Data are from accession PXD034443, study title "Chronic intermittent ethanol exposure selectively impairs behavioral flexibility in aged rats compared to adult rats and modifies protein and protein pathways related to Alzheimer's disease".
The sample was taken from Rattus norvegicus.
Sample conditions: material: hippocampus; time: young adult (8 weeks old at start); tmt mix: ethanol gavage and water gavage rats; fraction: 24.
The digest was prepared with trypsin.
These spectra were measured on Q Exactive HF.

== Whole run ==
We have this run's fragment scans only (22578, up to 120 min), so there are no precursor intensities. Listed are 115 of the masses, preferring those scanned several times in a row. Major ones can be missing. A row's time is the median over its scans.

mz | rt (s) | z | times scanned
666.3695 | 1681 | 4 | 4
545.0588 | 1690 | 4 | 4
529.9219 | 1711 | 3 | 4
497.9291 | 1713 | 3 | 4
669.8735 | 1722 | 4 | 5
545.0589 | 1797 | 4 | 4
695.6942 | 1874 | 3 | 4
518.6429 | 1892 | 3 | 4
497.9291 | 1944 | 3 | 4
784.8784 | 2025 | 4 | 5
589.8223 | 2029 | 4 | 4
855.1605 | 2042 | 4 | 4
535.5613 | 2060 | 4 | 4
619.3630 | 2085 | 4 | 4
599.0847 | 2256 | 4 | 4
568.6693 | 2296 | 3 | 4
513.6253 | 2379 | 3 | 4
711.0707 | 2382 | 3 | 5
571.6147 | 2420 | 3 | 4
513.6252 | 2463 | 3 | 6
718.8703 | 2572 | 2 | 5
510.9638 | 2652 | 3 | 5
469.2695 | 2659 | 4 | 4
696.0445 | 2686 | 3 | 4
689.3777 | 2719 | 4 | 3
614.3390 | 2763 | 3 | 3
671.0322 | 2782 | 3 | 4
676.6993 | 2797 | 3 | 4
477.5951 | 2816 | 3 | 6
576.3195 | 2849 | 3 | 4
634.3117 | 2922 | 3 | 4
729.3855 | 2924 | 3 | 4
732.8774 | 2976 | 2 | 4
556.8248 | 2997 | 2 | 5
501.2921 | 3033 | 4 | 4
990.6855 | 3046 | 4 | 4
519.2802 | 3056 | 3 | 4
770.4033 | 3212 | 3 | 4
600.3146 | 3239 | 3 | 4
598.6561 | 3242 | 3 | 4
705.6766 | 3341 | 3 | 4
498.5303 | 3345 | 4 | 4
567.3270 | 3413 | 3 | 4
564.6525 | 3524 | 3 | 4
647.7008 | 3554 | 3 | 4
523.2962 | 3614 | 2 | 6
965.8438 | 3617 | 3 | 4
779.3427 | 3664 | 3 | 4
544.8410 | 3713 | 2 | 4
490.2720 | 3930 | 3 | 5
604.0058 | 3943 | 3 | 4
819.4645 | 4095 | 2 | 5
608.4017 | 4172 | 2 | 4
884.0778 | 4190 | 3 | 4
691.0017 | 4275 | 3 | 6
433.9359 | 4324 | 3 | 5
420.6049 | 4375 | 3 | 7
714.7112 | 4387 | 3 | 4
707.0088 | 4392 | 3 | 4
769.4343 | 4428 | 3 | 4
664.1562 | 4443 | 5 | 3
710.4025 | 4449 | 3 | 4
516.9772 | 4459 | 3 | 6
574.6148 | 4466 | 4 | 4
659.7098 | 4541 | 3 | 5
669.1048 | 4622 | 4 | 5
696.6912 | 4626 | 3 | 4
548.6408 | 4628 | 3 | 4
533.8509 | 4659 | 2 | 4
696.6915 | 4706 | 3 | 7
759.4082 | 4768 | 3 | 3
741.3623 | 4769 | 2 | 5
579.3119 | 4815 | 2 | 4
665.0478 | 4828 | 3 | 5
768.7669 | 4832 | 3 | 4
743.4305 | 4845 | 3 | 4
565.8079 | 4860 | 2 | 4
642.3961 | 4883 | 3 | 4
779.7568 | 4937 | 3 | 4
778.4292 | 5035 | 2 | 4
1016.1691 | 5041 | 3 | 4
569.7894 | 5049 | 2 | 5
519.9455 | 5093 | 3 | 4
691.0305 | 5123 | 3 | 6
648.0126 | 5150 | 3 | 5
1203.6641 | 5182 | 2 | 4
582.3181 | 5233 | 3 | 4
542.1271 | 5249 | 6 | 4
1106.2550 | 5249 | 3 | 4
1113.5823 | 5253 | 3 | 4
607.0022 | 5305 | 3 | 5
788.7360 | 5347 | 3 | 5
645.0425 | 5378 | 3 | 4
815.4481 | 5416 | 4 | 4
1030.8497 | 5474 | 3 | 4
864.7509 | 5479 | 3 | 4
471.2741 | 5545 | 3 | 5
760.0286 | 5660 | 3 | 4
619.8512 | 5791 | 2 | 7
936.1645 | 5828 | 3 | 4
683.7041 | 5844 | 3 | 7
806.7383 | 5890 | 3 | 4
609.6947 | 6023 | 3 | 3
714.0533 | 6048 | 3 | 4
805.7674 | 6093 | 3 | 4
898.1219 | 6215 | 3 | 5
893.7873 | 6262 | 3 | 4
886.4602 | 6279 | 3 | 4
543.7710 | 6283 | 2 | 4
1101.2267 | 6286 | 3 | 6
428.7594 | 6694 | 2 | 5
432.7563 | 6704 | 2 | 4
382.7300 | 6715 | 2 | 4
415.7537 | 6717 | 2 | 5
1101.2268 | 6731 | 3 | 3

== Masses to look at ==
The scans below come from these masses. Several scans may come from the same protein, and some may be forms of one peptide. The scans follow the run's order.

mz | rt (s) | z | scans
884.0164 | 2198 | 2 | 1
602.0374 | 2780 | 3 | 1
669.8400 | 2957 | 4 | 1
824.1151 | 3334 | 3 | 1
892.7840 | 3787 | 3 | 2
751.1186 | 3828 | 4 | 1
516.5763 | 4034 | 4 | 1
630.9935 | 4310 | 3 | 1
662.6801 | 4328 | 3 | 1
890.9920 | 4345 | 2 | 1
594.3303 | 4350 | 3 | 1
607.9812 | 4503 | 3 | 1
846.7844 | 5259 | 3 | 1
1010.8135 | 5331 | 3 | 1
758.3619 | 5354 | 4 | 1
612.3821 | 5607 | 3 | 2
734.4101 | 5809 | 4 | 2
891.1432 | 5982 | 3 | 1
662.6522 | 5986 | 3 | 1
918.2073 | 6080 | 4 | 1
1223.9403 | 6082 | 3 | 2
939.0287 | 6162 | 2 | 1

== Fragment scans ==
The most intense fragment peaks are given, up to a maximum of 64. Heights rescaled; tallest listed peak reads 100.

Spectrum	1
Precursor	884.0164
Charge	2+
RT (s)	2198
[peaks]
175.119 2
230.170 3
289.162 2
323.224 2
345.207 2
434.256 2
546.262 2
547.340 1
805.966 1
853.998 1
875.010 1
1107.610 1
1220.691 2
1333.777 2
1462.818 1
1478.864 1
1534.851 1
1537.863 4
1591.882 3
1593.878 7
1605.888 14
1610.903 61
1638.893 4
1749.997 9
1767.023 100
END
Top hit: [+304.2071]-EILK[+304.2071]EQENR (confidence 90%)
Peak identities: y1 = 175.119 | y2 = 289.162 | y4 = 546.262 | y6 = 1107.610 | y7 = 1220.691 | y8 = 1333.777 | b1 = 434.256 | b2 = 547.340 | b7 = 1478.864 | parent-H2O^2+ = 875.010 | parent = 1767.023

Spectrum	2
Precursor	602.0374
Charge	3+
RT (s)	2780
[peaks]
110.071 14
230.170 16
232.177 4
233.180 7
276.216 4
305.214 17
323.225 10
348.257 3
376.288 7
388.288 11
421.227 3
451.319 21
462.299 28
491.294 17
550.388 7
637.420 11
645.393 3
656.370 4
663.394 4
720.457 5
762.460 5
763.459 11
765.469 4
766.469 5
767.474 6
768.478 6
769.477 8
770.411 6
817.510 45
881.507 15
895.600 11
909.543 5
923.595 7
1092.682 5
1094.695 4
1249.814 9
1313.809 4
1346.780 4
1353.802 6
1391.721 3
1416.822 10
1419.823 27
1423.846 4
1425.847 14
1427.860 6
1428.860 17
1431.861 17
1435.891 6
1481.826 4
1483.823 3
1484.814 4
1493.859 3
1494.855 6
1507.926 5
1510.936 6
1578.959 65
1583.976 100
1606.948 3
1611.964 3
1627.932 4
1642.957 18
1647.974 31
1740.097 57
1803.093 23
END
Top hit: [+304.2071]-WK[+304.2071]PM[+15.9949]SVK[+304.2071] (confidence 99%)
Peak identities: y1 = 451.319 | y2 = 550.388 | y3 = 637.420 | y5 = 881.507 | y6 = 1313.809 | b1 = 491.294 | b2 = 923.595 | b2^2+ = 462.299 | y4-CH4SO = 720.457 | y5-CH4SO = 817.510 | y6-CH4SO = 1249.814 | a2 = 895.600 | whole tag = 305.214

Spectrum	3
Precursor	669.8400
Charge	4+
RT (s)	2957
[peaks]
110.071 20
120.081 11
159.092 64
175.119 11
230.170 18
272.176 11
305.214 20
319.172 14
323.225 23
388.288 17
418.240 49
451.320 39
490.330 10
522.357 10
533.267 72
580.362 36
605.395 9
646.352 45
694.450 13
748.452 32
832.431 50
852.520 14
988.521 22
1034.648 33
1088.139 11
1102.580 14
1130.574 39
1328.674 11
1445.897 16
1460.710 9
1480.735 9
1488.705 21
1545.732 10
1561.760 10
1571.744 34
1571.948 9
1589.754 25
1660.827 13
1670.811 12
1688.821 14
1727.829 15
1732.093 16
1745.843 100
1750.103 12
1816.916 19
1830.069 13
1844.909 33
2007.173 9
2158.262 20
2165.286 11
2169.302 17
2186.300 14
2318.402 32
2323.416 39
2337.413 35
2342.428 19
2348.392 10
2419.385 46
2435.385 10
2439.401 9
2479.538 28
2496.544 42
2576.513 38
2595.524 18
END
Top hit: [+304.2071]-VASEQSSHPTC[+57.0215]TVGVWIDVGSR (confidence 99%)
Peak identities: y1 = 175.119 | y3 = 319.172 | y4 = 418.240 | y5 = 533.267 | y6 = 646.352 | y7 = 832.431 | y9 = 988.521 | b8 = 1130.574 | b10 = 1328.674 | b11 = 1488.705 | b12 = 1589.754 | b13 = 1688.821 | b14 = 1745.843 | b15 = 1844.909 | b12-H2O = 1571.744 | b13-H2O = 1670.811 | b14-H2O = 1727.829 | a8 = 1102.580 | a11 = 1460.710 | a12 = 1561.760 | a13 = 1660.827 | a15 = 1816.916 | H immonium = 110.071 | W immonium = 159.092 | whole tag = 305.214

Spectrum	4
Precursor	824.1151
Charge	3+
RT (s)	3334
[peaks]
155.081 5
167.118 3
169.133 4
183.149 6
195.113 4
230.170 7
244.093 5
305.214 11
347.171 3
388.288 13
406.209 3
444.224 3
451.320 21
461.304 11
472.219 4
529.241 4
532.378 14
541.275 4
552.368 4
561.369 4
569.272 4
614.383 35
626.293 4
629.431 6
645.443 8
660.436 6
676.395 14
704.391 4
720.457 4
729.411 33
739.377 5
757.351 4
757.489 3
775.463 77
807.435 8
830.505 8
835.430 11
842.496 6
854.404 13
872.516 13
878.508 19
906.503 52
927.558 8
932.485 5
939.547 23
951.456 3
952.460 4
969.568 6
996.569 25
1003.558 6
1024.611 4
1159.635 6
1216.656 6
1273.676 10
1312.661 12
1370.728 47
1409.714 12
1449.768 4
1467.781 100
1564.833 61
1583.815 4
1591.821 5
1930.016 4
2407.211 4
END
Top hit: VK[+304.2071]QDMPPPGGYGPIDYK[+304.2071] (confidence 99%)
Peak identities: y1 = 451.320 | y2 = 614.383 | y3 = 729.411 | y4 = 842.496 | y5 = 939.547 | y6 = 996.569 | y7 = 1159.635 | y8 = 1216.656 | y9 = 1273.676 | y10 = 1370.728 | y11 = 1467.781 | y12 = 1564.833 | b2 = 532.378 | b3 = 660.436 | b4 = 775.463 | b5 = 906.503 | b6 = 1003.558 | y11-H2O = 1449.768 | a5 = 878.508 | int(PG) = 155.081 | int(PP-CO) = 167.118 | int(PP) = 195.113 | int(QD) = 244.093 | int(PPPGG) = 406.209 | int(PPGGY) = 472.219 | int(PPGGYG) = 529.241 | int(K[+304.2071]Q) = 561.369 | int(PPPGGY) = 569.272 | int(K[+304.2071]QD) = 676.395 | int(K[+304.2071]QDM) = 807.435 | whole tag = 305.214

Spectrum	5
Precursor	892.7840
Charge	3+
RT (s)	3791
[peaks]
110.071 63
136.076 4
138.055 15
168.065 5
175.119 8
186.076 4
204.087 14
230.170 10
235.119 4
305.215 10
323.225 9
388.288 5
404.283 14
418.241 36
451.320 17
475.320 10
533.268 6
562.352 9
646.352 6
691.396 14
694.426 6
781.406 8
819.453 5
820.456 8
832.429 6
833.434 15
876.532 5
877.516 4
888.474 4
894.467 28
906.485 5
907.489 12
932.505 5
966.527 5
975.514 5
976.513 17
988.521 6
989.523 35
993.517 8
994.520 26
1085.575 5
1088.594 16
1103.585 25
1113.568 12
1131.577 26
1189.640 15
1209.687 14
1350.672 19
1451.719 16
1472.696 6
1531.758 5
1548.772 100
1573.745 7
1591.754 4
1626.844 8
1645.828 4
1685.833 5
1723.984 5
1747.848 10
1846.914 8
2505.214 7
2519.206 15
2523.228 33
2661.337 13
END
The same neutral mass as scan 3, in a different charge state, but 14 min later. Shared peaks include scan 3's y1, y4, y5, y6, y7 and y9.
Top hit: [+304.2071]-VASEQSSHPTC[+57.0215]TVGVWIDVGSR (confidence 99%)
Peak identities: y1 = 175.119 | y4 = 418.241 | y5 = 533.268 | y6 = 646.352 | y7 = 832.429 | y9 = 988.521 | b1 = 404.283 | b2 = 475.320 | b3 = 562.352 | b4 = 691.396 | b5 = 819.453 | b6 = 906.485 | b7 = 993.517 | b6-H2O = 888.474 | b7-H2O = 975.514 | H immonium = 110.071 | whole tag = 305.215

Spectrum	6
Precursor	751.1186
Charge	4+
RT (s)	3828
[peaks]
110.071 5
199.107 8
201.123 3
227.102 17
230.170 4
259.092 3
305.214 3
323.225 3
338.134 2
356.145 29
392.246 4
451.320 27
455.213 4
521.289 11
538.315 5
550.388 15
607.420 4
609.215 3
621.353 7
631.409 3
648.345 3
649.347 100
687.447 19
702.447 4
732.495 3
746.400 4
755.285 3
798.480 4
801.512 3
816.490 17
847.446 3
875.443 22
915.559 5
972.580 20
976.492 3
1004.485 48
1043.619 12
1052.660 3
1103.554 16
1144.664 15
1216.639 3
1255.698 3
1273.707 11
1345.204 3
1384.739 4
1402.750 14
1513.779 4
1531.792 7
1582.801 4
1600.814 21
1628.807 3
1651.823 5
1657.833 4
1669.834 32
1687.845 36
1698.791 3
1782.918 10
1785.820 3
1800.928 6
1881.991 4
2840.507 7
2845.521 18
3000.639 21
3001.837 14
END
Top hit: [+304.2071]-SEQPEEVLSS[+79.9663]EEETAGVEHVK[+304.2071] (confidence 80%); [+304.2071]-SEQPEEVLS[+79.9663]SEEETAGVEHVK[+304.2071] (confidence 15%)
These differ only in where the modification sits.
Peak identities for the first candidate: y1 = 451.320 | y2 = 550.388 | y3 = 687.447 | y4 = 816.490 | y5 = 915.559 | y6 = 972.580 | y7 = 1043.619 | y8 = 1144.664 | y9 = 1273.707 | y10 = 1402.750 | y11 = 1531.792 | y12 = 1698.791 | y13 = 1785.820 | b1 = 392.246 | b2 = 521.289 | b3 = 649.347 | b4 = 746.400 | b5 = 875.443 | b6 = 1004.485 | b7 = 1103.554 | b8 = 1216.639 | y4-H2O = 798.480 | y9-H2O = 1255.698 | y10-H2O = 1384.739 | y11-H2O = 1513.779 | y12-H3PO4 = 1600.814 | y13-H3PO4 = 1687.845 | y14-H3PO4 = 1800.928 | a3 = 621.353 | a5 = 847.446 | a6 = 976.492 | int(PE-CO) = 199.107 | int(LS) = 201.123 | int(PE) = 227.102 | int(EE) = 259.092 | int(PEE-H2O) = 338.134 | int(PEE) = 356.145 | int(PEEV) = 455.213 | H immonium = 110.071 | whole tag = 305.214

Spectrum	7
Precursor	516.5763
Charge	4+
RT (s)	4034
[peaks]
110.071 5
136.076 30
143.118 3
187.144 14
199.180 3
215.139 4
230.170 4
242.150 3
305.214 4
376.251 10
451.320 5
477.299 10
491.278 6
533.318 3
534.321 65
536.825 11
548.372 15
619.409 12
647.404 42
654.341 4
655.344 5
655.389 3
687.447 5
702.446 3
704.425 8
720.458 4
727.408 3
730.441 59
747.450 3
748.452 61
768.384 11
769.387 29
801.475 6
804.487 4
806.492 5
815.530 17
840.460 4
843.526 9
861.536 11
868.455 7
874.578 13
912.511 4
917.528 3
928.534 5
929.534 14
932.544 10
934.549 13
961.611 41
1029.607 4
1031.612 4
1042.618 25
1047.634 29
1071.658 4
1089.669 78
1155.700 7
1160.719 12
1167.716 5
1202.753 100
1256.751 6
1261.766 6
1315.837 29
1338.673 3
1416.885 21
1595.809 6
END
Top hit: [+304.2071]-ATGLTILQSGIRPK[+304.2071] (confidence 99%)
Peak identities: y1 = 451.320 | y2 = 548.372 | y5 = 874.578 | y6 = 961.611 | y7 = 1089.669 | y8 = 1202.753 | y9 = 1315.837 | y10 = 1416.885 | b1 = 376.251 | b2 = 477.299 | b3 = 534.321 | b4 = 647.404 | b5 = 748.452 | b6 = 861.536 | y3-NH3 = 687.447 | y7-H2O = 1071.658 | y7-NH3^2+ = 536.825 | b5-H2O = 730.441 | b6-H2O = 843.526 | a4 = 619.409 | a5 = 720.458 | int(LT-CO) = 187.144 | int(LT) = 215.139 | int(LQ) = 242.150 | whole tag = 305.214

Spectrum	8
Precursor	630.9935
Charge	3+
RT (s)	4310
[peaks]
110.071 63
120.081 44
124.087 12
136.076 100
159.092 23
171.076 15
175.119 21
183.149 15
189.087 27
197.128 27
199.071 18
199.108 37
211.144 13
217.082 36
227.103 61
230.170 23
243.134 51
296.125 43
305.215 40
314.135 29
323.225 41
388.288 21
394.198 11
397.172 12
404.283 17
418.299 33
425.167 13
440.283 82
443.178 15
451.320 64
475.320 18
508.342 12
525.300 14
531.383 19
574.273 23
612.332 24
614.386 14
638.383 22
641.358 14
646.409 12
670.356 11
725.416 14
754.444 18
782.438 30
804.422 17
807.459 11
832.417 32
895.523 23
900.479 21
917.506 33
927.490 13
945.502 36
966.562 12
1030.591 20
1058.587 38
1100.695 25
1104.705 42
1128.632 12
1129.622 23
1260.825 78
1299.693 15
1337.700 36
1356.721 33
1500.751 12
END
Top hit: [+304.2071]-YGSGYLLASTPESEL (confidence 99%)
Peak identities: y5 = 574.273 | b2 = 525.300 | b3 = 612.332 | b5 = 832.417 | b6 = 945.502 | b7 = 1058.587 | b8 = 1129.622 | y2-H2O = 243.134 | b6-H2O = 927.490 | b10-H2O = 1299.693 | a1 = 440.283 | a5 = 804.422 | a6 = 917.506 | a7 = 1030.591 | int(PES-H2O) = 296.125 | int(PES) = 314.135 | int(PESE) = 443.178 | Y immonium = 136.076 | whole tag = 305.215

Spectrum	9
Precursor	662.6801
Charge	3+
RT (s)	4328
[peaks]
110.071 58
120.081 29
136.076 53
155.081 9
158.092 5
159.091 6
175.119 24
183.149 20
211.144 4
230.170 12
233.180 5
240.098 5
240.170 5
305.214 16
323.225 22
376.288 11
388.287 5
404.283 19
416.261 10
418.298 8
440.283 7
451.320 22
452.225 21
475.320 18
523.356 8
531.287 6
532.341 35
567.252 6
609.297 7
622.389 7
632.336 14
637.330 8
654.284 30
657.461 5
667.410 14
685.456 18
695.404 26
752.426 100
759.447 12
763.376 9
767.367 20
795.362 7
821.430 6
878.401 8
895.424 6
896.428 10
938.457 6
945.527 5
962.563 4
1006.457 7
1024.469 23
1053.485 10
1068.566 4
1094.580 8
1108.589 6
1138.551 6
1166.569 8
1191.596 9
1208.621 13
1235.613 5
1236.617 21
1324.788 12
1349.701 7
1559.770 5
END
Top hit: [+304.2071]-VAGYGPIEQLSDYNR (confidence 99%)
Peak identities: y1 = 175.119 | y3 = 452.225 | y4 = 567.252 | y5 = 654.284 | y6 = 767.367 | y7 = 895.424 | y8 = 1024.469 | b1 = 404.283 | b2 = 475.320 | b3 = 532.341 | b4 = 695.404 | b5 = 752.426 | b7 = 962.563 | y1-NH3 = 158.092 | y7-NH3 = 878.401 | y8-H2O = 1006.457 | y10-NH3^2+ = 609.297 | a1 = 376.288 | a4 = 667.410 | int(GP) = 155.081 | int(PI-CO) = 183.149 | int(PI) = 211.144 | Y immonium = 136.076 | whole tag = 305.214

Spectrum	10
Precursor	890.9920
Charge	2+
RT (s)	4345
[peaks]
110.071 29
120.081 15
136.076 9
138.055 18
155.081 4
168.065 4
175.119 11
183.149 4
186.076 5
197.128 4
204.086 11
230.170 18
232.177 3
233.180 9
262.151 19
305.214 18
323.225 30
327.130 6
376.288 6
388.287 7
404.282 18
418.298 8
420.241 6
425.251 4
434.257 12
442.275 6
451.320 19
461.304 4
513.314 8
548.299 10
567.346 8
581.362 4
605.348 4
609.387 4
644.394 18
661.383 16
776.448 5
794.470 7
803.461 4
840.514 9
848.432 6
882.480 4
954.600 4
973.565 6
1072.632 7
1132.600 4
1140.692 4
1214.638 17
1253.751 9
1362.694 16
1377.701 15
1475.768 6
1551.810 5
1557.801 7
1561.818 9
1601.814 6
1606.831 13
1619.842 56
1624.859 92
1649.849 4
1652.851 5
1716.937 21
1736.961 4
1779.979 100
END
Top hit: [+304.2071]-VYPANEVTLLDSR (confidence 90%)
Peak identities: y1 = 175.119 | y2 = 262.151 | y7 = 803.461 | y11 = 1214.638 | y12 = 1377.701 | b1 = 404.282 | b2 = 567.346 | a1 = 376.288 | parent-NH3^2+ = 882.480 | Y immonium = 136.076 | whole tag = 305.214

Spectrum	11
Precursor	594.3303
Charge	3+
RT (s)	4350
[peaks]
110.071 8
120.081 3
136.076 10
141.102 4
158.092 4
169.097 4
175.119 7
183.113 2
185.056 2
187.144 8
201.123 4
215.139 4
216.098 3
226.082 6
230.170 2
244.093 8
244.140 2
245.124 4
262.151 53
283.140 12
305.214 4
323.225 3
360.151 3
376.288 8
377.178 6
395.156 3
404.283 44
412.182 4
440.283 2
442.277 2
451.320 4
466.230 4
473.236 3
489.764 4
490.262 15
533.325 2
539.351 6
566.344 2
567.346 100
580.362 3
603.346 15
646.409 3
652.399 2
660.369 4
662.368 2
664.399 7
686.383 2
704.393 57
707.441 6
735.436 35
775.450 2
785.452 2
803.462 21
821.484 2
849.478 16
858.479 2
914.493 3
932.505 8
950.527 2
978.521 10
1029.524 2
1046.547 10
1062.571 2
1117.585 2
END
Same neutral mass as scan 10, at another charge and at about the same time. The peaks in common include that scan's b1, b2, y1, y2 and y7.
Top hit: [+304.2071]-VYPANEVTLLDSR (confidence 99%)
Peak identities: y1 = 175.119 | y2 = 262.151 | y3 = 377.178 | y4 = 490.262 | y5 = 603.346 | y6 = 704.393 | y7 = 803.462 | y8 = 932.505 | y9 = 1046.547 | y10 = 1117.585 | b1 = 404.283 | b2 = 567.346 | b3 = 664.399 | b4 = 735.436 | b5 = 849.478 | b6 = 978.521 | y1-NH3 = 158.092 | y2-H2O = 244.140 | y2-NH3 = 245.124 | y3-NH3 = 360.151 | y4-NH3 = 473.236 | y6-H2O = 686.383 | y7-H2O = 785.452 | y8-H2O = 914.493 | y9-NH3 = 1029.524 | a1 = 376.288 | a2 = 539.351 | a4 = 707.441 | a5 = 821.484 | a6 = 950.527 | int(PA-CO) = 141.102 | int(PA) = 169.097 | int(VT-H2O) = 183.113 | int(TL-CO) = 187.144 | int(VT) = 201.123 | int(TL) = 215.139 | int(NE-CO) = 216.098 | int(NE-H2O) = 226.082 | int(NE) = 244.093 | int(PAN) = 283.140 | int(PANE) = 412.182 | Y immonium = 136.076 | whole tag = 305.214

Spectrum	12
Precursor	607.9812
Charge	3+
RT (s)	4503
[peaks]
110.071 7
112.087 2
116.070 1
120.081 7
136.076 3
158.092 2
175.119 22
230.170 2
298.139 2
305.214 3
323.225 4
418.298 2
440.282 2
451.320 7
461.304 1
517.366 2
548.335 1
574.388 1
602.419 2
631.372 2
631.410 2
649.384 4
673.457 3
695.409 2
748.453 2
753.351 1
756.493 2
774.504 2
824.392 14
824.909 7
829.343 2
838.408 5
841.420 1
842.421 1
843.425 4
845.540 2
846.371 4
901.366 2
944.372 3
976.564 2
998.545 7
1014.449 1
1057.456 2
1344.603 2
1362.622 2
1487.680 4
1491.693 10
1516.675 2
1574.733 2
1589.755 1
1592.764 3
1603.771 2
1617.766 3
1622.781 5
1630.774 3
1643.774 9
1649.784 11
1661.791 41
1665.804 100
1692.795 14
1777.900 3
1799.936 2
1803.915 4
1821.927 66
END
Top hit: [+304.2071]-GVSTVIDAASGTFDR with a sodium ion in place of a proton (+21.982 Da); the site is not settled (confidence 90%)
Peak identities: y1 = 175.119 | y7 = 753.351 | y8 = 824.392 | b2 = 461.304 | b3 = 548.335 | b4 = 649.384 | b5 = 748.453 | b7 = 998.545 | y1-NH3 = 158.092 | y9-NH3 = 944.372 | y10-NH3 = 1057.456 | y13-NH3 = 1344.603 | b4-H2O = 631.372 | parent = 1821.927 | R-NH3 immonium = 112.087 | F immonium = 120.081 | whole tag = 305.214

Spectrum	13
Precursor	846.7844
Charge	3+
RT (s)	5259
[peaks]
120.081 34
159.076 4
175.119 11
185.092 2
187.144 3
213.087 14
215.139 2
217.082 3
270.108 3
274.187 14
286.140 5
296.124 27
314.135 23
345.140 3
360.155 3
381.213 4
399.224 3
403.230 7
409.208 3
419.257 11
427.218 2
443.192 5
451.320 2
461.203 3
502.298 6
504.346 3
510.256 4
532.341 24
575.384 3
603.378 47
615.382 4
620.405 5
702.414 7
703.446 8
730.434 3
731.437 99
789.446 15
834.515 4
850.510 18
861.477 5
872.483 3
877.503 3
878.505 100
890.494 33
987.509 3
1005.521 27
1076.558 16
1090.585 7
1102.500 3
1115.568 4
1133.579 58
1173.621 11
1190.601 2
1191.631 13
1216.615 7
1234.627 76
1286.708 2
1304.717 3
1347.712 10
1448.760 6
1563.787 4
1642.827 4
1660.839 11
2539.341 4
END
Top hit: [+304.2071]-NLAQFPDTITGADTSSLVEVR (confidence 99%)
Peak identities: y1 = 175.119 | y2 = 274.187 | y3 = 403.230 | y4 = 502.298 | y5 = 615.382 | y6 = 702.414 | y7 = 789.446 | y8 = 890.494 | y9 = 1005.521 | y10 = 1076.558 | y11 = 1133.579 | y12 = 1234.627 | y13 = 1347.712 | y14 = 1448.760 | y15 = 1563.787 | y16 = 1660.839 | b1 = 419.257 | b2 = 532.341 | b3 = 603.378 | b4 = 731.437 | b5 = 878.505 | b7 = 1090.585 | b8 = 1191.631 | b9 = 1304.717 | y8-H2O = 872.483 | y9-H2O = 987.509 | y11-H2O = 1115.568 | y12-H2O = 1216.615 | y16-H2O = 1642.827 | b5-NH3 = 861.477 | b8-H2O = 1173.621 | b9-H2O = 1286.708 | a2 = 504.346 | a3 = 575.384 | a4 = 703.446 | a5 = 850.510 | int(TG) = 159.076 | int(PD-CO) = 185.092 | int(TI-CO) = 187.144 | int(PD) = 213.087 | int(TI) = 215.139 | int(DT) = 217.082 | int(PDT-H2O) = 296.124 | int(PDT) = 314.135 | int(TGAD) = 345.140 | int(FPD) = 360.155 | int(PDTI) = 427.218 | int(FPDT) = 461.203 | F immonium = 120.081

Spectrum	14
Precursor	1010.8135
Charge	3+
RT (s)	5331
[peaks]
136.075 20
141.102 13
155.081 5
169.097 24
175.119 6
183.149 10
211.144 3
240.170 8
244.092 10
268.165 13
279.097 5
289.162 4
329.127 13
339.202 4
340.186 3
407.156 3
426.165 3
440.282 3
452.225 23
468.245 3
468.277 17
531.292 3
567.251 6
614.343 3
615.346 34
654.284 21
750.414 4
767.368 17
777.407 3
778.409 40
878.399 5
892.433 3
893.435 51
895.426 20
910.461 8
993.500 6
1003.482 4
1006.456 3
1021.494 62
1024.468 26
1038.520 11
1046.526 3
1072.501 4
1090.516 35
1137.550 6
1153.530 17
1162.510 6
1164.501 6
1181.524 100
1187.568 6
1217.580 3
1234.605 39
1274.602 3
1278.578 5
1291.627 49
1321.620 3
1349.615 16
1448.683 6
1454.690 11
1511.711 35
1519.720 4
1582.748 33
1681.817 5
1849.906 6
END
Relative to scan 9, the neutral mass is about 1044.40 Da heavier. Recurring here: scan 9's y1, y3, y4, y5, y6, y7 and y8. Shifted by that mass: that scan's b1 to 1448.683 (b9 here), b2 to 1519.720 (b10 here).
Top hit: [+304.2071]-YFYDQC[+57.0215]PAVAGYGPIEQLSDYNR (confidence 99%)
Peak identities: y1 = 175.119 | y2 = 289.162 | y3 = 452.225 | y4 = 567.251 | y5 = 654.284 | y6 = 767.368 | y7 = 895.426 | y8 = 1024.468 | y9 = 1137.550 | y10 = 1234.605 | y11 = 1291.627 | y12 = 1454.690 | y13 = 1511.711 | y14 = 1582.748 | y15 = 1681.817 | y17 = 1849.906 | b1 = 468.277 | b2 = 615.346 | b3 = 778.409 | b4 = 893.435 | b5 = 1021.494 | b6 = 1181.524 | b7 = 1278.578 | b8 = 1349.615 | b9 = 1448.683 | b10 = 1519.720 | y7-NH3 = 878.399 | y8-H2O = 1006.456 | y10-NH3 = 1217.580 | y11-NH3 = 1274.602 | b5-H2O = 1003.482 | b6-NH3 = 1164.501 | a1 = 440.282 | a3 = 750.414 | a5 = 993.500 | a6 = 1153.530 | a8 = 1321.620 | int(PA-CO) = 141.102 | int(GP) = 155.081 | int(PA) = 169.097 | int(PI-CO) = 183.149 | int(PI) = 211.144 | int(DQ) = 244.092 | int(PAV) = 268.165 | int(YD) = 279.097 | int(C[+57.0215]PA) = 329.127 | int(PAVA) = 339.202 | int(PIE) = 340.186 | int(YDQ) = 407.156 | int(FYD) = 426.165 | int(PIEQ) = 468.245 | Y immonium = 136.075

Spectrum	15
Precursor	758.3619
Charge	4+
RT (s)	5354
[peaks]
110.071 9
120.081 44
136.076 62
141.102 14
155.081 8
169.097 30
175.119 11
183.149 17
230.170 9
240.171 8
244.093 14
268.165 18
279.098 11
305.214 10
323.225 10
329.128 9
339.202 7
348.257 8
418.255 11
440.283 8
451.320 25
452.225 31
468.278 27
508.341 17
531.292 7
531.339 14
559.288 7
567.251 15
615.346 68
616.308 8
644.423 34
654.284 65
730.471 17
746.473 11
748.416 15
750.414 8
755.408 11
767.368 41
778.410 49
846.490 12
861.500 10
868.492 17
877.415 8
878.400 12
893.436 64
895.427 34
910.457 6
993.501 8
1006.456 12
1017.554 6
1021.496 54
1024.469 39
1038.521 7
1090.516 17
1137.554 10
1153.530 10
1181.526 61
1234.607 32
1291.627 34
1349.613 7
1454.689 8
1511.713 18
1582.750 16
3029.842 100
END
Same neutral mass as scan 14, in a different charge state and at about the same time. Recurring here: scan 14's y7, y8, y9, y10, y11, y12, y13 and y14.
Top hit: [+304.2071]-YFYDQC[+57.0215]PAVAGYGPIEQLSDYNR (confidence 99%)
Peak identities: y1 = 175.119 | y3 = 452.225 | y4 = 567.251 | y5 = 654.284 | y6 = 767.368 | y7 = 895.427 | y8 = 1024.469 | y9 = 1137.554 | y10 = 1234.607 | y11 = 1291.627 | y12 = 1454.689 | y13 = 1511.713 | y14 = 1582.750 | b1 = 468.278 | b2 = 615.346 | b3 = 778.410 | b4 = 893.436 | b5 = 1021.496 | b6 = 1181.526 | b8 = 1349.613 | y7-H2O = 877.415 | y7-NH3 = 878.400 | y8-H2O = 1006.456 | a1 = 440.283 | a3 = 750.414 | a5 = 993.501 | a6 = 1153.530 | int(PA-CO) = 141.102 | int(GP) = 155.081 | int(PA) = 169.097 | int(DQ) = 244.093 | int(PAV) = 268.165 | int(YD) = 279.098 | int(C[+57.0215]PA) = 329.128 | int(PAVA) = 339.202 | int(PAVAGY) = 559.288 | F immonium = 120.081 | Y immonium = 136.076 | whole tag = 305.214

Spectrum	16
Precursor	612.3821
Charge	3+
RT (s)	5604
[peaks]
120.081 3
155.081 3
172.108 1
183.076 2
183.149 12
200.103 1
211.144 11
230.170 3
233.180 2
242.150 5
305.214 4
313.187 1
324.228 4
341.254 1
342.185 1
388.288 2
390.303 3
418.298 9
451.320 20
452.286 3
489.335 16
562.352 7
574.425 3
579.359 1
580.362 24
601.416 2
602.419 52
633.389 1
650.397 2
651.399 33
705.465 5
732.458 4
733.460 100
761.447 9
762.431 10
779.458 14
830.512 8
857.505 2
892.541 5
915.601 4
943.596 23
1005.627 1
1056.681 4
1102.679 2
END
Top hit: [+304.2071]-IALMPLLQAEK[+304.2071] (confidence 99%)
Peak identities: y1 = 451.320 | y2 = 580.362 | y3 = 651.399 | y4 = 779.458 | y5 = 892.541 | y6 = 1005.627 | y7 = 1102.679 | b1 = 418.298 | b2 = 489.335 | b3 = 602.419 | b4 = 733.460 | b5 = 830.512 | b6 = 943.596 | b7 = 1056.681 | y2-H2O = 562.352 | y3-H2O = 633.389 | y4-H2O = 761.447 | y4-NH3 = 762.431 | a1 = 390.303 | a3 = 574.425 | a4 = 705.465 | a6 = 915.601 | int(QA-CO) = 172.108 | int(PL-CO) = 183.149 | int(QA) = 200.103 | int(PL) = 211.144 | int(LQ) = 242.150 | int(LQA) = 313.187 | int(PLL) = 324.228 | int(LMP) = 342.185 | int(PLLQ) = 452.286 | whole tag = 305.214

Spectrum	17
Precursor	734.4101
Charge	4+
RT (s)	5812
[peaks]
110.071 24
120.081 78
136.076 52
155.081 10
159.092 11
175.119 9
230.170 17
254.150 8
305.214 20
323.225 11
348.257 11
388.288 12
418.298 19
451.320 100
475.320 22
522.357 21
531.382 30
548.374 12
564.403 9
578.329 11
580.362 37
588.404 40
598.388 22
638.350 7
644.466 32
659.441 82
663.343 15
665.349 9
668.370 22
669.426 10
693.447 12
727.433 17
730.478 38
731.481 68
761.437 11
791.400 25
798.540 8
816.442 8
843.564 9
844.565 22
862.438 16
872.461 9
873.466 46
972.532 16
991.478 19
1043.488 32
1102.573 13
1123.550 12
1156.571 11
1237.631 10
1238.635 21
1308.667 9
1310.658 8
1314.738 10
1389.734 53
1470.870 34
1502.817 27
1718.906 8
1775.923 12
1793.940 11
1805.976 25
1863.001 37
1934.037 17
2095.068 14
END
Top hit: [+304.2071]-GLIAAIC[+57.0215]AGPTALLAHEVGFGC[+57.0215]K[+304.2071] (confidence 90%)
Peak identities: y1 = 451.320 | y3 = 668.370 | y5 = 872.461 | y8 = 1237.631 | y9 = 1308.667 | b2 = 475.320 | b3 = 588.404 | b4 = 659.441 | b5 = 730.478 | b6 = 843.564 | H immonium = 110.071 | F immonium = 120.081 | whole tag = 305.214

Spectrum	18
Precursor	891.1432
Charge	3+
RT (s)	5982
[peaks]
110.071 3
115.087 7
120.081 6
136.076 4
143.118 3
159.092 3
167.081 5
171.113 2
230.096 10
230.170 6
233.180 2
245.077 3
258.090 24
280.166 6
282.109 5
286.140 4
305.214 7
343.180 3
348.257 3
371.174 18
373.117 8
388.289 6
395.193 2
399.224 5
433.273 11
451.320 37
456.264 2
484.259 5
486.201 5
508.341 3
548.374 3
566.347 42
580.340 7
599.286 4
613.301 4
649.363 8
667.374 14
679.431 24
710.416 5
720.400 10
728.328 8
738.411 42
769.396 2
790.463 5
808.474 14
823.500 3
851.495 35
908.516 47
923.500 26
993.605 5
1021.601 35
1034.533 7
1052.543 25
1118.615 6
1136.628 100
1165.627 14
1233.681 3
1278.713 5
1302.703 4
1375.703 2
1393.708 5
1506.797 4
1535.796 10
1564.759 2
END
Top hit: [+304.2071]-QFSALGLDPC[+57.0215]LLEDELDK[+304.2071] (confidence 99%)
Peak identities: y1 = 451.320 | y2 = 566.347 | y3 = 679.431 | y4 = 808.474 | y5 = 923.500 | y6 = 1052.543 | y7 = 1165.627 | y8 = 1278.713 | y10 = 1535.796 | b1 = 433.273 | b2 = 580.340 | b3 = 667.374 | b4 = 738.411 | b5 = 851.495 | b6 = 908.516 | b7 = 1021.601 | b8 = 1136.628 | b9 = 1233.681 | b10 = 1393.708 | b11 = 1506.797 | y4-H2O = 790.463 | y6-H2O = 1034.533 | b3-H2O = 649.363 | b4-H2O = 720.400 | b8-H2O = 1118.615 | b10-H2O = 1375.703 | a4 = 710.416 | a5 = 823.500 | a7 = 993.605 | int(LG-CO) = 143.118 | int(LG) = 171.113 | int(PC[+57.0215]-CO) = 230.096 | int(ED) = 245.077 | int(PC[+57.0215]) = 258.090 | int(GLD) = 286.140 | int(PC[+57.0215]L) = 371.174 | int(DPC[+57.0215]) = 373.117 | int(LGLD) = 399.224 | int(PC[+57.0215]LL) = 484.259 | int(LDPC[+57.0215]) = 486.201 | int(PC[+57.0215]LLE) = 613.301 | int(PC[+57.0215]LLED) = 728.328 | F immonium = 120.081 | whole tag = 305.214

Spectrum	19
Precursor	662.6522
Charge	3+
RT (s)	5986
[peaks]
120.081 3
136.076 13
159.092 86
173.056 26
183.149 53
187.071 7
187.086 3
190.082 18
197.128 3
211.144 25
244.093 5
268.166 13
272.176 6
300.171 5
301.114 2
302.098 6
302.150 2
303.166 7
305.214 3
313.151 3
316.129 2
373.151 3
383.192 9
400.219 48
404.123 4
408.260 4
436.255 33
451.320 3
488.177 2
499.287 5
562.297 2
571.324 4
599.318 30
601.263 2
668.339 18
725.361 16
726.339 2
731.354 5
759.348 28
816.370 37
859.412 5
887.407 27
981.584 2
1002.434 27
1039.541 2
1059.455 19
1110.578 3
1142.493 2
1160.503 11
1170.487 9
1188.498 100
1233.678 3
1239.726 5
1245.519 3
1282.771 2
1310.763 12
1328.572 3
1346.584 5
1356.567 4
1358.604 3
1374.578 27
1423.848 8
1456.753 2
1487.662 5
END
Top hit: [+304.2071]-MYC[+57.0215]GADGEWLVPIGN (confidence 99%)
Peak identities: y2 = 190.082 | y3 = 303.166 | y4 = 400.219 | y5 = 499.287 | b1 = 436.255 | b2 = 599.318 | b3 = 759.348 | b4 = 816.370 | b5 = 887.407 | b6 = 1002.434 | b7 = 1059.455 | b8 = 1188.498 | b9 = 1374.578 | b10 = 1487.662 | y2-NH3 = 173.056 | y4-NH3 = 383.192 | b8-H2O = 1170.487 | b9-H2O = 1356.567 | a1 = 408.260 | a2 = 571.324 | a3 = 731.354 | a5 = 859.412 | a8 = 1160.503 | a9 = 1346.584 | int(PI-CO) = 183.149 | int(AD) = 187.071 | int(VP) = 197.128 | int(PI) = 211.144 | int(GAD) = 244.093 | int(PIG) = 268.166 | int(WL-CO) = 272.176 | int(WL) = 300.171 | int(GADG) = 301.114 | int(DGE) = 302.098 | int(EW) = 316.129 | int(GEW) = 373.151 | int(C[+57.0215]GAD) = 404.123 | int(DGEW) = 488.177 | Y immonium = 136.076 | W immonium = 159.092 | whole tag = 305.214

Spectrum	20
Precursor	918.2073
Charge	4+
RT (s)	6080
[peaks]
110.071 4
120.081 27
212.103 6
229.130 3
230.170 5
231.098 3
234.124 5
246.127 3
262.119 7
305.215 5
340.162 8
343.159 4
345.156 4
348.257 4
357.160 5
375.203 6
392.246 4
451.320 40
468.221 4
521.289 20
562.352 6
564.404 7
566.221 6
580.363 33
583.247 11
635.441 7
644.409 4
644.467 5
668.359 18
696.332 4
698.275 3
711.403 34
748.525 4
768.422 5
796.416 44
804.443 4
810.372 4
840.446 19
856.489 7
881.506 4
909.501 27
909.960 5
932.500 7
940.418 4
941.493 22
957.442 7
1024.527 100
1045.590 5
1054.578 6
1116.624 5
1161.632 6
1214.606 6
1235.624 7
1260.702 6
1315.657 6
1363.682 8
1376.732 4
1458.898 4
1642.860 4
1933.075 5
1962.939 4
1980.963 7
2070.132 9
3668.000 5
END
Top hit: [+304.2071]-SEFQIDPNQQDINFINFTC[+57.0215]LTEMEK[+304.2071] (confidence 99%)
Peak identities: y1 = 451.320 | y2 = 580.363 | y3 = 711.403 | y4 = 840.446 | y5 = 941.493 | y6 = 1054.578 | y7 = 1214.606 | y8 = 1315.657 | b1 = 392.246 | b2 = 521.289 | b3 = 668.359 | b4 = 796.416 | b5 = 909.501 | b6 = 1024.527 | b8 = 1235.624 | b9 = 1363.682 | b14 = 1980.963 | y2-H2O = 562.352 | y12-H2O^2+ = 909.960 | b14-H2O = 1962.939 | a4 = 768.422 | a5 = 881.506 | int(PN) = 212.103 | int(TE) = 231.098 | int(NF-CO) = 234.124 | int(NF) = 262.119 | int(PNQ) = 340.162 | int(DIN) = 343.159 | int(INF) = 375.203 | int(PNQQ) = 468.221 | int(PNQQD) = 583.247 | int(PNQQDI) = 696.332 | F immonium = 120.081 | whole tag = 305.215

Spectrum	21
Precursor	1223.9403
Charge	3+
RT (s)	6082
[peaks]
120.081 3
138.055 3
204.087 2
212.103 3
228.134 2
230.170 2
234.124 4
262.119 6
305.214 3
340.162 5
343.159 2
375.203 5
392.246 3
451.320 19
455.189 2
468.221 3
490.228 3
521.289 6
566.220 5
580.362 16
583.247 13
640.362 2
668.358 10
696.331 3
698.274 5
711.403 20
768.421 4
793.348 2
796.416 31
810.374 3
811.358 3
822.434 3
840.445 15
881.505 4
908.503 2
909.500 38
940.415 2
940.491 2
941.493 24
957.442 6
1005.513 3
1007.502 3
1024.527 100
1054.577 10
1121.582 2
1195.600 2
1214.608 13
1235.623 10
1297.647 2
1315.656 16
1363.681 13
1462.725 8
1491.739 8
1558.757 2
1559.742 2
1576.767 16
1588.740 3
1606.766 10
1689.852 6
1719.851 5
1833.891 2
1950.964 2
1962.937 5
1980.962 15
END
Same neutral mass as scan 20, at another charge and at about the same time. The peaks in common include that scan's y1, y2, y3, y4, y5, y6, y7 and y8.
Top hit: [+304.2071]-SEFQIDPNQQDINFINFTC[+57.0215]LTEMEK[+304.2071] (confidence 99%)
Peak identities: y1 = 451.320 | y2 = 580.362 | y3 = 711.403 | y4 = 840.445 | y5 = 941.493 | y6 = 1054.577 | y7 = 1214.608 | y8 = 1315.656 | y9 = 1462.725 | y10 = 1576.767 | y11 = 1689.852 | y13 = 1950.964 | b1 = 392.246 | b2 = 521.289 | b3 = 668.358 | b4 = 796.416 | b5 = 909.500 | b6 = 1024.527 | b7 = 1121.582 | b8 = 1235.623 | b9 = 1363.681 | b10 = 1491.739 | b11 = 1606.766 | b12 = 1719.851 | b13 = 1833.891 | b14 = 1980.962 | y4-H2O = 822.434 | y8-H2O = 1297.647 | y10-H2O = 1558.757 | y10-NH3 = 1559.742 | b6-NH3 = 1007.502 | b14-H2O = 1962.937 | a3 = 640.362 | a4 = 768.421 | a5 = 881.505 | int(PN) = 212.103 | int(IN) = 228.134 | int(NF-CO) = 234.124 | int(NF) = 262.119 | int(PNQ) = 340.162 | int(DIN) = 343.159 | int(INF) = 375.203 | int(DPNQ) = 455.189 | int(PNQQ) = 468.221 | int(DINF) = 490.228 | int(PNQQD) = 583.247 | int(PNQQDI) = 696.331 | F immonium = 120.081 | whole tag = 305.214

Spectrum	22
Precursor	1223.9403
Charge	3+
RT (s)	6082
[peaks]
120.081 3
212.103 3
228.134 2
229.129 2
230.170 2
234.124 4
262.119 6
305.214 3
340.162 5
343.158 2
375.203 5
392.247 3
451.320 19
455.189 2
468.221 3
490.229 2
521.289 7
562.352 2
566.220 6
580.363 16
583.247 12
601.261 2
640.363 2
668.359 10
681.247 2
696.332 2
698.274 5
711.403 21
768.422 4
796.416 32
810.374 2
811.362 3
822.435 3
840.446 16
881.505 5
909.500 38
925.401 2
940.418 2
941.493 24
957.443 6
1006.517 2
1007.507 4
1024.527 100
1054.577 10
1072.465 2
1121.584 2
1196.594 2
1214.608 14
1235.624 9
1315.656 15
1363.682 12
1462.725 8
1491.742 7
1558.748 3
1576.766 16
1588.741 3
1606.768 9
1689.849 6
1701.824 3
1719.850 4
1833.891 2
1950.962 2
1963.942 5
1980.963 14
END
Same precursor as scan 21 and at about the same time. Shared peaks include that scan's y5, y6, y7, y8, y9, y10, y11 and y13.
Top hit: [+304.2071]-SEFQIDPNQQDINFINFTC[+57.0215]LTEMEK[+304.2071] (confidence 99%)
Peak identities: y1 = 451.320 | y2 = 580.363 | y3 = 711.403 | y4 = 840.446 | y5 = 941.493 | y6 = 1054.577 | y7 = 1214.608 | y8 = 1315.656 | y9 = 1462.725 | y10 = 1576.766 | y11 = 1689.849 | y13 = 1950.962 | b1 = 392.247 | b2 = 521.289 | b3 = 668.359 | b4 = 796.416 | b5 = 909.500 | b6 = 1024.527 | b7 = 1121.584 | b8 = 1235.624 | b9 = 1363.682 | b10 = 1491.742 | b11 = 1606.768 | b12 = 1719.850 | b13 = 1833.891 | b14 = 1980.963 | y2-H2O = 562.352 | y4-H2O = 822.435 | y7-H2O = 1196.594 | y10-H2O = 1558.748 | b6-H2O = 1006.517 | b6-NH3 = 1007.507 | b14-NH3 = 1963.942 | a3 = 640.363 | a4 = 768.422 | a5 = 881.505 | int(PN) = 212.103 | int(IN) = 228.134 | int(NF-CO) = 234.124 | int(NF) = 262.119 | int(PNQ) = 340.162 | int(DIN) = 343.158 | int(INF) = 375.203 | int(DPNQ) = 455.189 | int(PNQQ) = 468.221 | int(DINF) = 490.229 | int(PNQQD) = 583.247 | int(PNQQDI) = 696.332 | F immonium = 120.081 | whole tag = 305.214

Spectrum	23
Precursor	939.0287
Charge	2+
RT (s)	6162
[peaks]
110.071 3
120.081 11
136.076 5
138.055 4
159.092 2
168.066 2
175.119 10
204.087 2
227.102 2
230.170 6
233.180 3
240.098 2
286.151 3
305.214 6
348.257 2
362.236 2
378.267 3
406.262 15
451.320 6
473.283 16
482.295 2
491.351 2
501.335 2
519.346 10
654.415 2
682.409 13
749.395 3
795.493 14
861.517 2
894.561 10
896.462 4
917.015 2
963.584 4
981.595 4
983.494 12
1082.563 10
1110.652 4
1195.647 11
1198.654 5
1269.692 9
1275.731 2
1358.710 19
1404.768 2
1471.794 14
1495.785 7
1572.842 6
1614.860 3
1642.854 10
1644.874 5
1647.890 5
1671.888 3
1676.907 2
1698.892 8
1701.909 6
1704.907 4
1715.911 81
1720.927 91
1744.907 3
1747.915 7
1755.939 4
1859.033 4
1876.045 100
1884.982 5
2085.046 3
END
Top hit: [+304.2071]-TIYLVSFFEGLQR (confidence 99%)
Peak identities: y1 = 175.119 | y4 = 473.283 | y6 = 749.395 | y7 = 896.462 | y8 = 983.494 | y9 = 1082.563 | y10 = 1195.647 | y11 = 1358.710 | y12 = 1471.794 | b1 = 406.262 | b2 = 519.346 | b3 = 682.409 | b4 = 795.493 | b5 = 894.561 | b6 = 981.595 | b8 = 1275.731 | b9 = 1404.768 | y2-NH3 = 286.151 | b2-H2O = 501.335 | b6-H2O = 963.584 | b7-H2O = 1110.652 | a1 = 378.267 | a2 = 491.351 | a3 = 654.415 | F immonium = 120.081 | Y immonium = 136.076 | whole tag = 305.214

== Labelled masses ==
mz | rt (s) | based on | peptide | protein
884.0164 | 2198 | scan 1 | [+304.2071]-EILK[+304.2071]EQENR | Park7
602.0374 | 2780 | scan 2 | [+304.2071]-WK[+304.2071]PM[+15.9949]SVK[+304.2071] | Vps13a
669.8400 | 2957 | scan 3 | [+304.2071]-VASEQSSHPTC[+57.0215]TVGVWIDVGSR | Uqcrc1
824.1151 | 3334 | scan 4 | VK[+304.2071]QDMPPPGGYGPIDYK[+304.2071] | Yjefn3
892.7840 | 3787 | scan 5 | [+304.2071]-VASEQSSHPTC[+57.0215]TVGVWIDVGSR | Uqcrc1
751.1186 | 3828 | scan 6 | [+304.2071]-SEQPEEVLSS[+79.9663]EEETAGVEHVK[+304.2071] (site uncertain) | Ptprn2
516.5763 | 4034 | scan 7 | [+304.2071]-ATGLTILQSGIRPK[+304.2071] | Ptprn2
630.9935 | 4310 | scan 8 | [+304.2071]-YGSGYLLASTPESEL | Slc6a17
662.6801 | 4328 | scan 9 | [+304.2071]-VAGYGPIEQLSDYNR | Uqcrc1
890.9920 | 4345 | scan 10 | [+304.2071]-VYPANEVTLLDSR | Epha4
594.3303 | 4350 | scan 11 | [+304.2071]-VYPANEVTLLDSR | Epha4
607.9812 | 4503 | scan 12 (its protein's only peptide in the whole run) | [+304.2071]-GVSTVIDAASGTFDR and a sodium ion in place of a proton (+21.982 Da), position not fixed by the fragments | Bcas3 (rests on one peptide)
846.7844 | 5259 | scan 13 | [+304.2071]-NLAQFPDTITGADTSSLVEVR | Epha4
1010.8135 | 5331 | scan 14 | [+304.2071]-YFYDQC[+57.0215]PAVAGYGPIEQLSDYNR | Uqcrc1
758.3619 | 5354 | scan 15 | [+304.2071]-YFYDQC[+57.0215]PAVAGYGPIEQLSDYNR | Uqcrc1
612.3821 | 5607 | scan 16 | [+304.2071]-IALMPLLQAEK[+304.2071] | Yjefn3
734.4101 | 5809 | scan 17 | [+304.2071]-GLIAAIC[+57.0215]AGPTALLAHEVGFGC[+57.0215]K[+304.2071] | Park7
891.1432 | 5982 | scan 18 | [+304.2071]-QFSALGLDPC[+57.0215]LLEDELDK[+304.2071] | Slc6a17
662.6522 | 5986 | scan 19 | [+304.2071]-MYC[+57.0215]GADGEWLVPIGN | Epha4
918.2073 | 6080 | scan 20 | [+304.2071]-SEFQIDPNQQDINFINFTC[+57.0215]LTEMEK[+304.2071] | Vps13a
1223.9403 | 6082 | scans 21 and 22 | [+304.2071]-SEFQIDPNQQDINFINFTC[+57.0215]LTEMEK[+304.2071] | Vps13a
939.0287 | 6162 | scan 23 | [+304.2071]-TIYLVSFFEGLQR | Vps13a

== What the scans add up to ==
- Scans 1 and 17: 2 peptides of Parkinson disease protein 7 homolog (Park7, O88767). These scans cover residues 90-98 and 100-122 of its 189 residues.
- Scans 2, 20, 21, 22 and 23: 3 peptides of Vacuolar protein sorting 13 homolog A (Vps13a, A0A8I5ZVN0). These scans cover residues 2160-2184, 2900-2912 and 2981-2987 of its 3456 residues.
- Scans 3, 5, 9, 14 and 15: 3 peptides of Cytochrome b-c1 complex subunit 1, mitochondrial (Uqcrc1, Q68FY0). These scans cover residues 59-80 and 448-470 of its 480 residues.
- Scans 4 and 16: 2 peptides of NADH dehydrogenase [ubiquinone] 1 alpha subcomplex subunit 13 (Yjefn3, A0ABK0LD16). These scans cover residues 6-22 and 69-79 of its 312 residues.
- Scans 6 and 7: 2 peptides of Receptor-type tyrosine-protein phosphatase N2 (Ptprn2, Q63475). These scans cover residues 416-436 and 573-586 of its 1004 residues.
- Scans 8 and 18: 2 peptides of Sodium-dependent neutral amino acid transporter SLC6A17 (Slc6a17, P31662). These scans cover residues 416-433 and 713-727 of its 727 residues.
- Scans 10, 11, 13 and 19: 3 peptides of receptor protein-tyrosine kinase (Epha4, D3ZZK3). These scans cover residues 25-37, 210-230 and 245-259 of its 986 residues.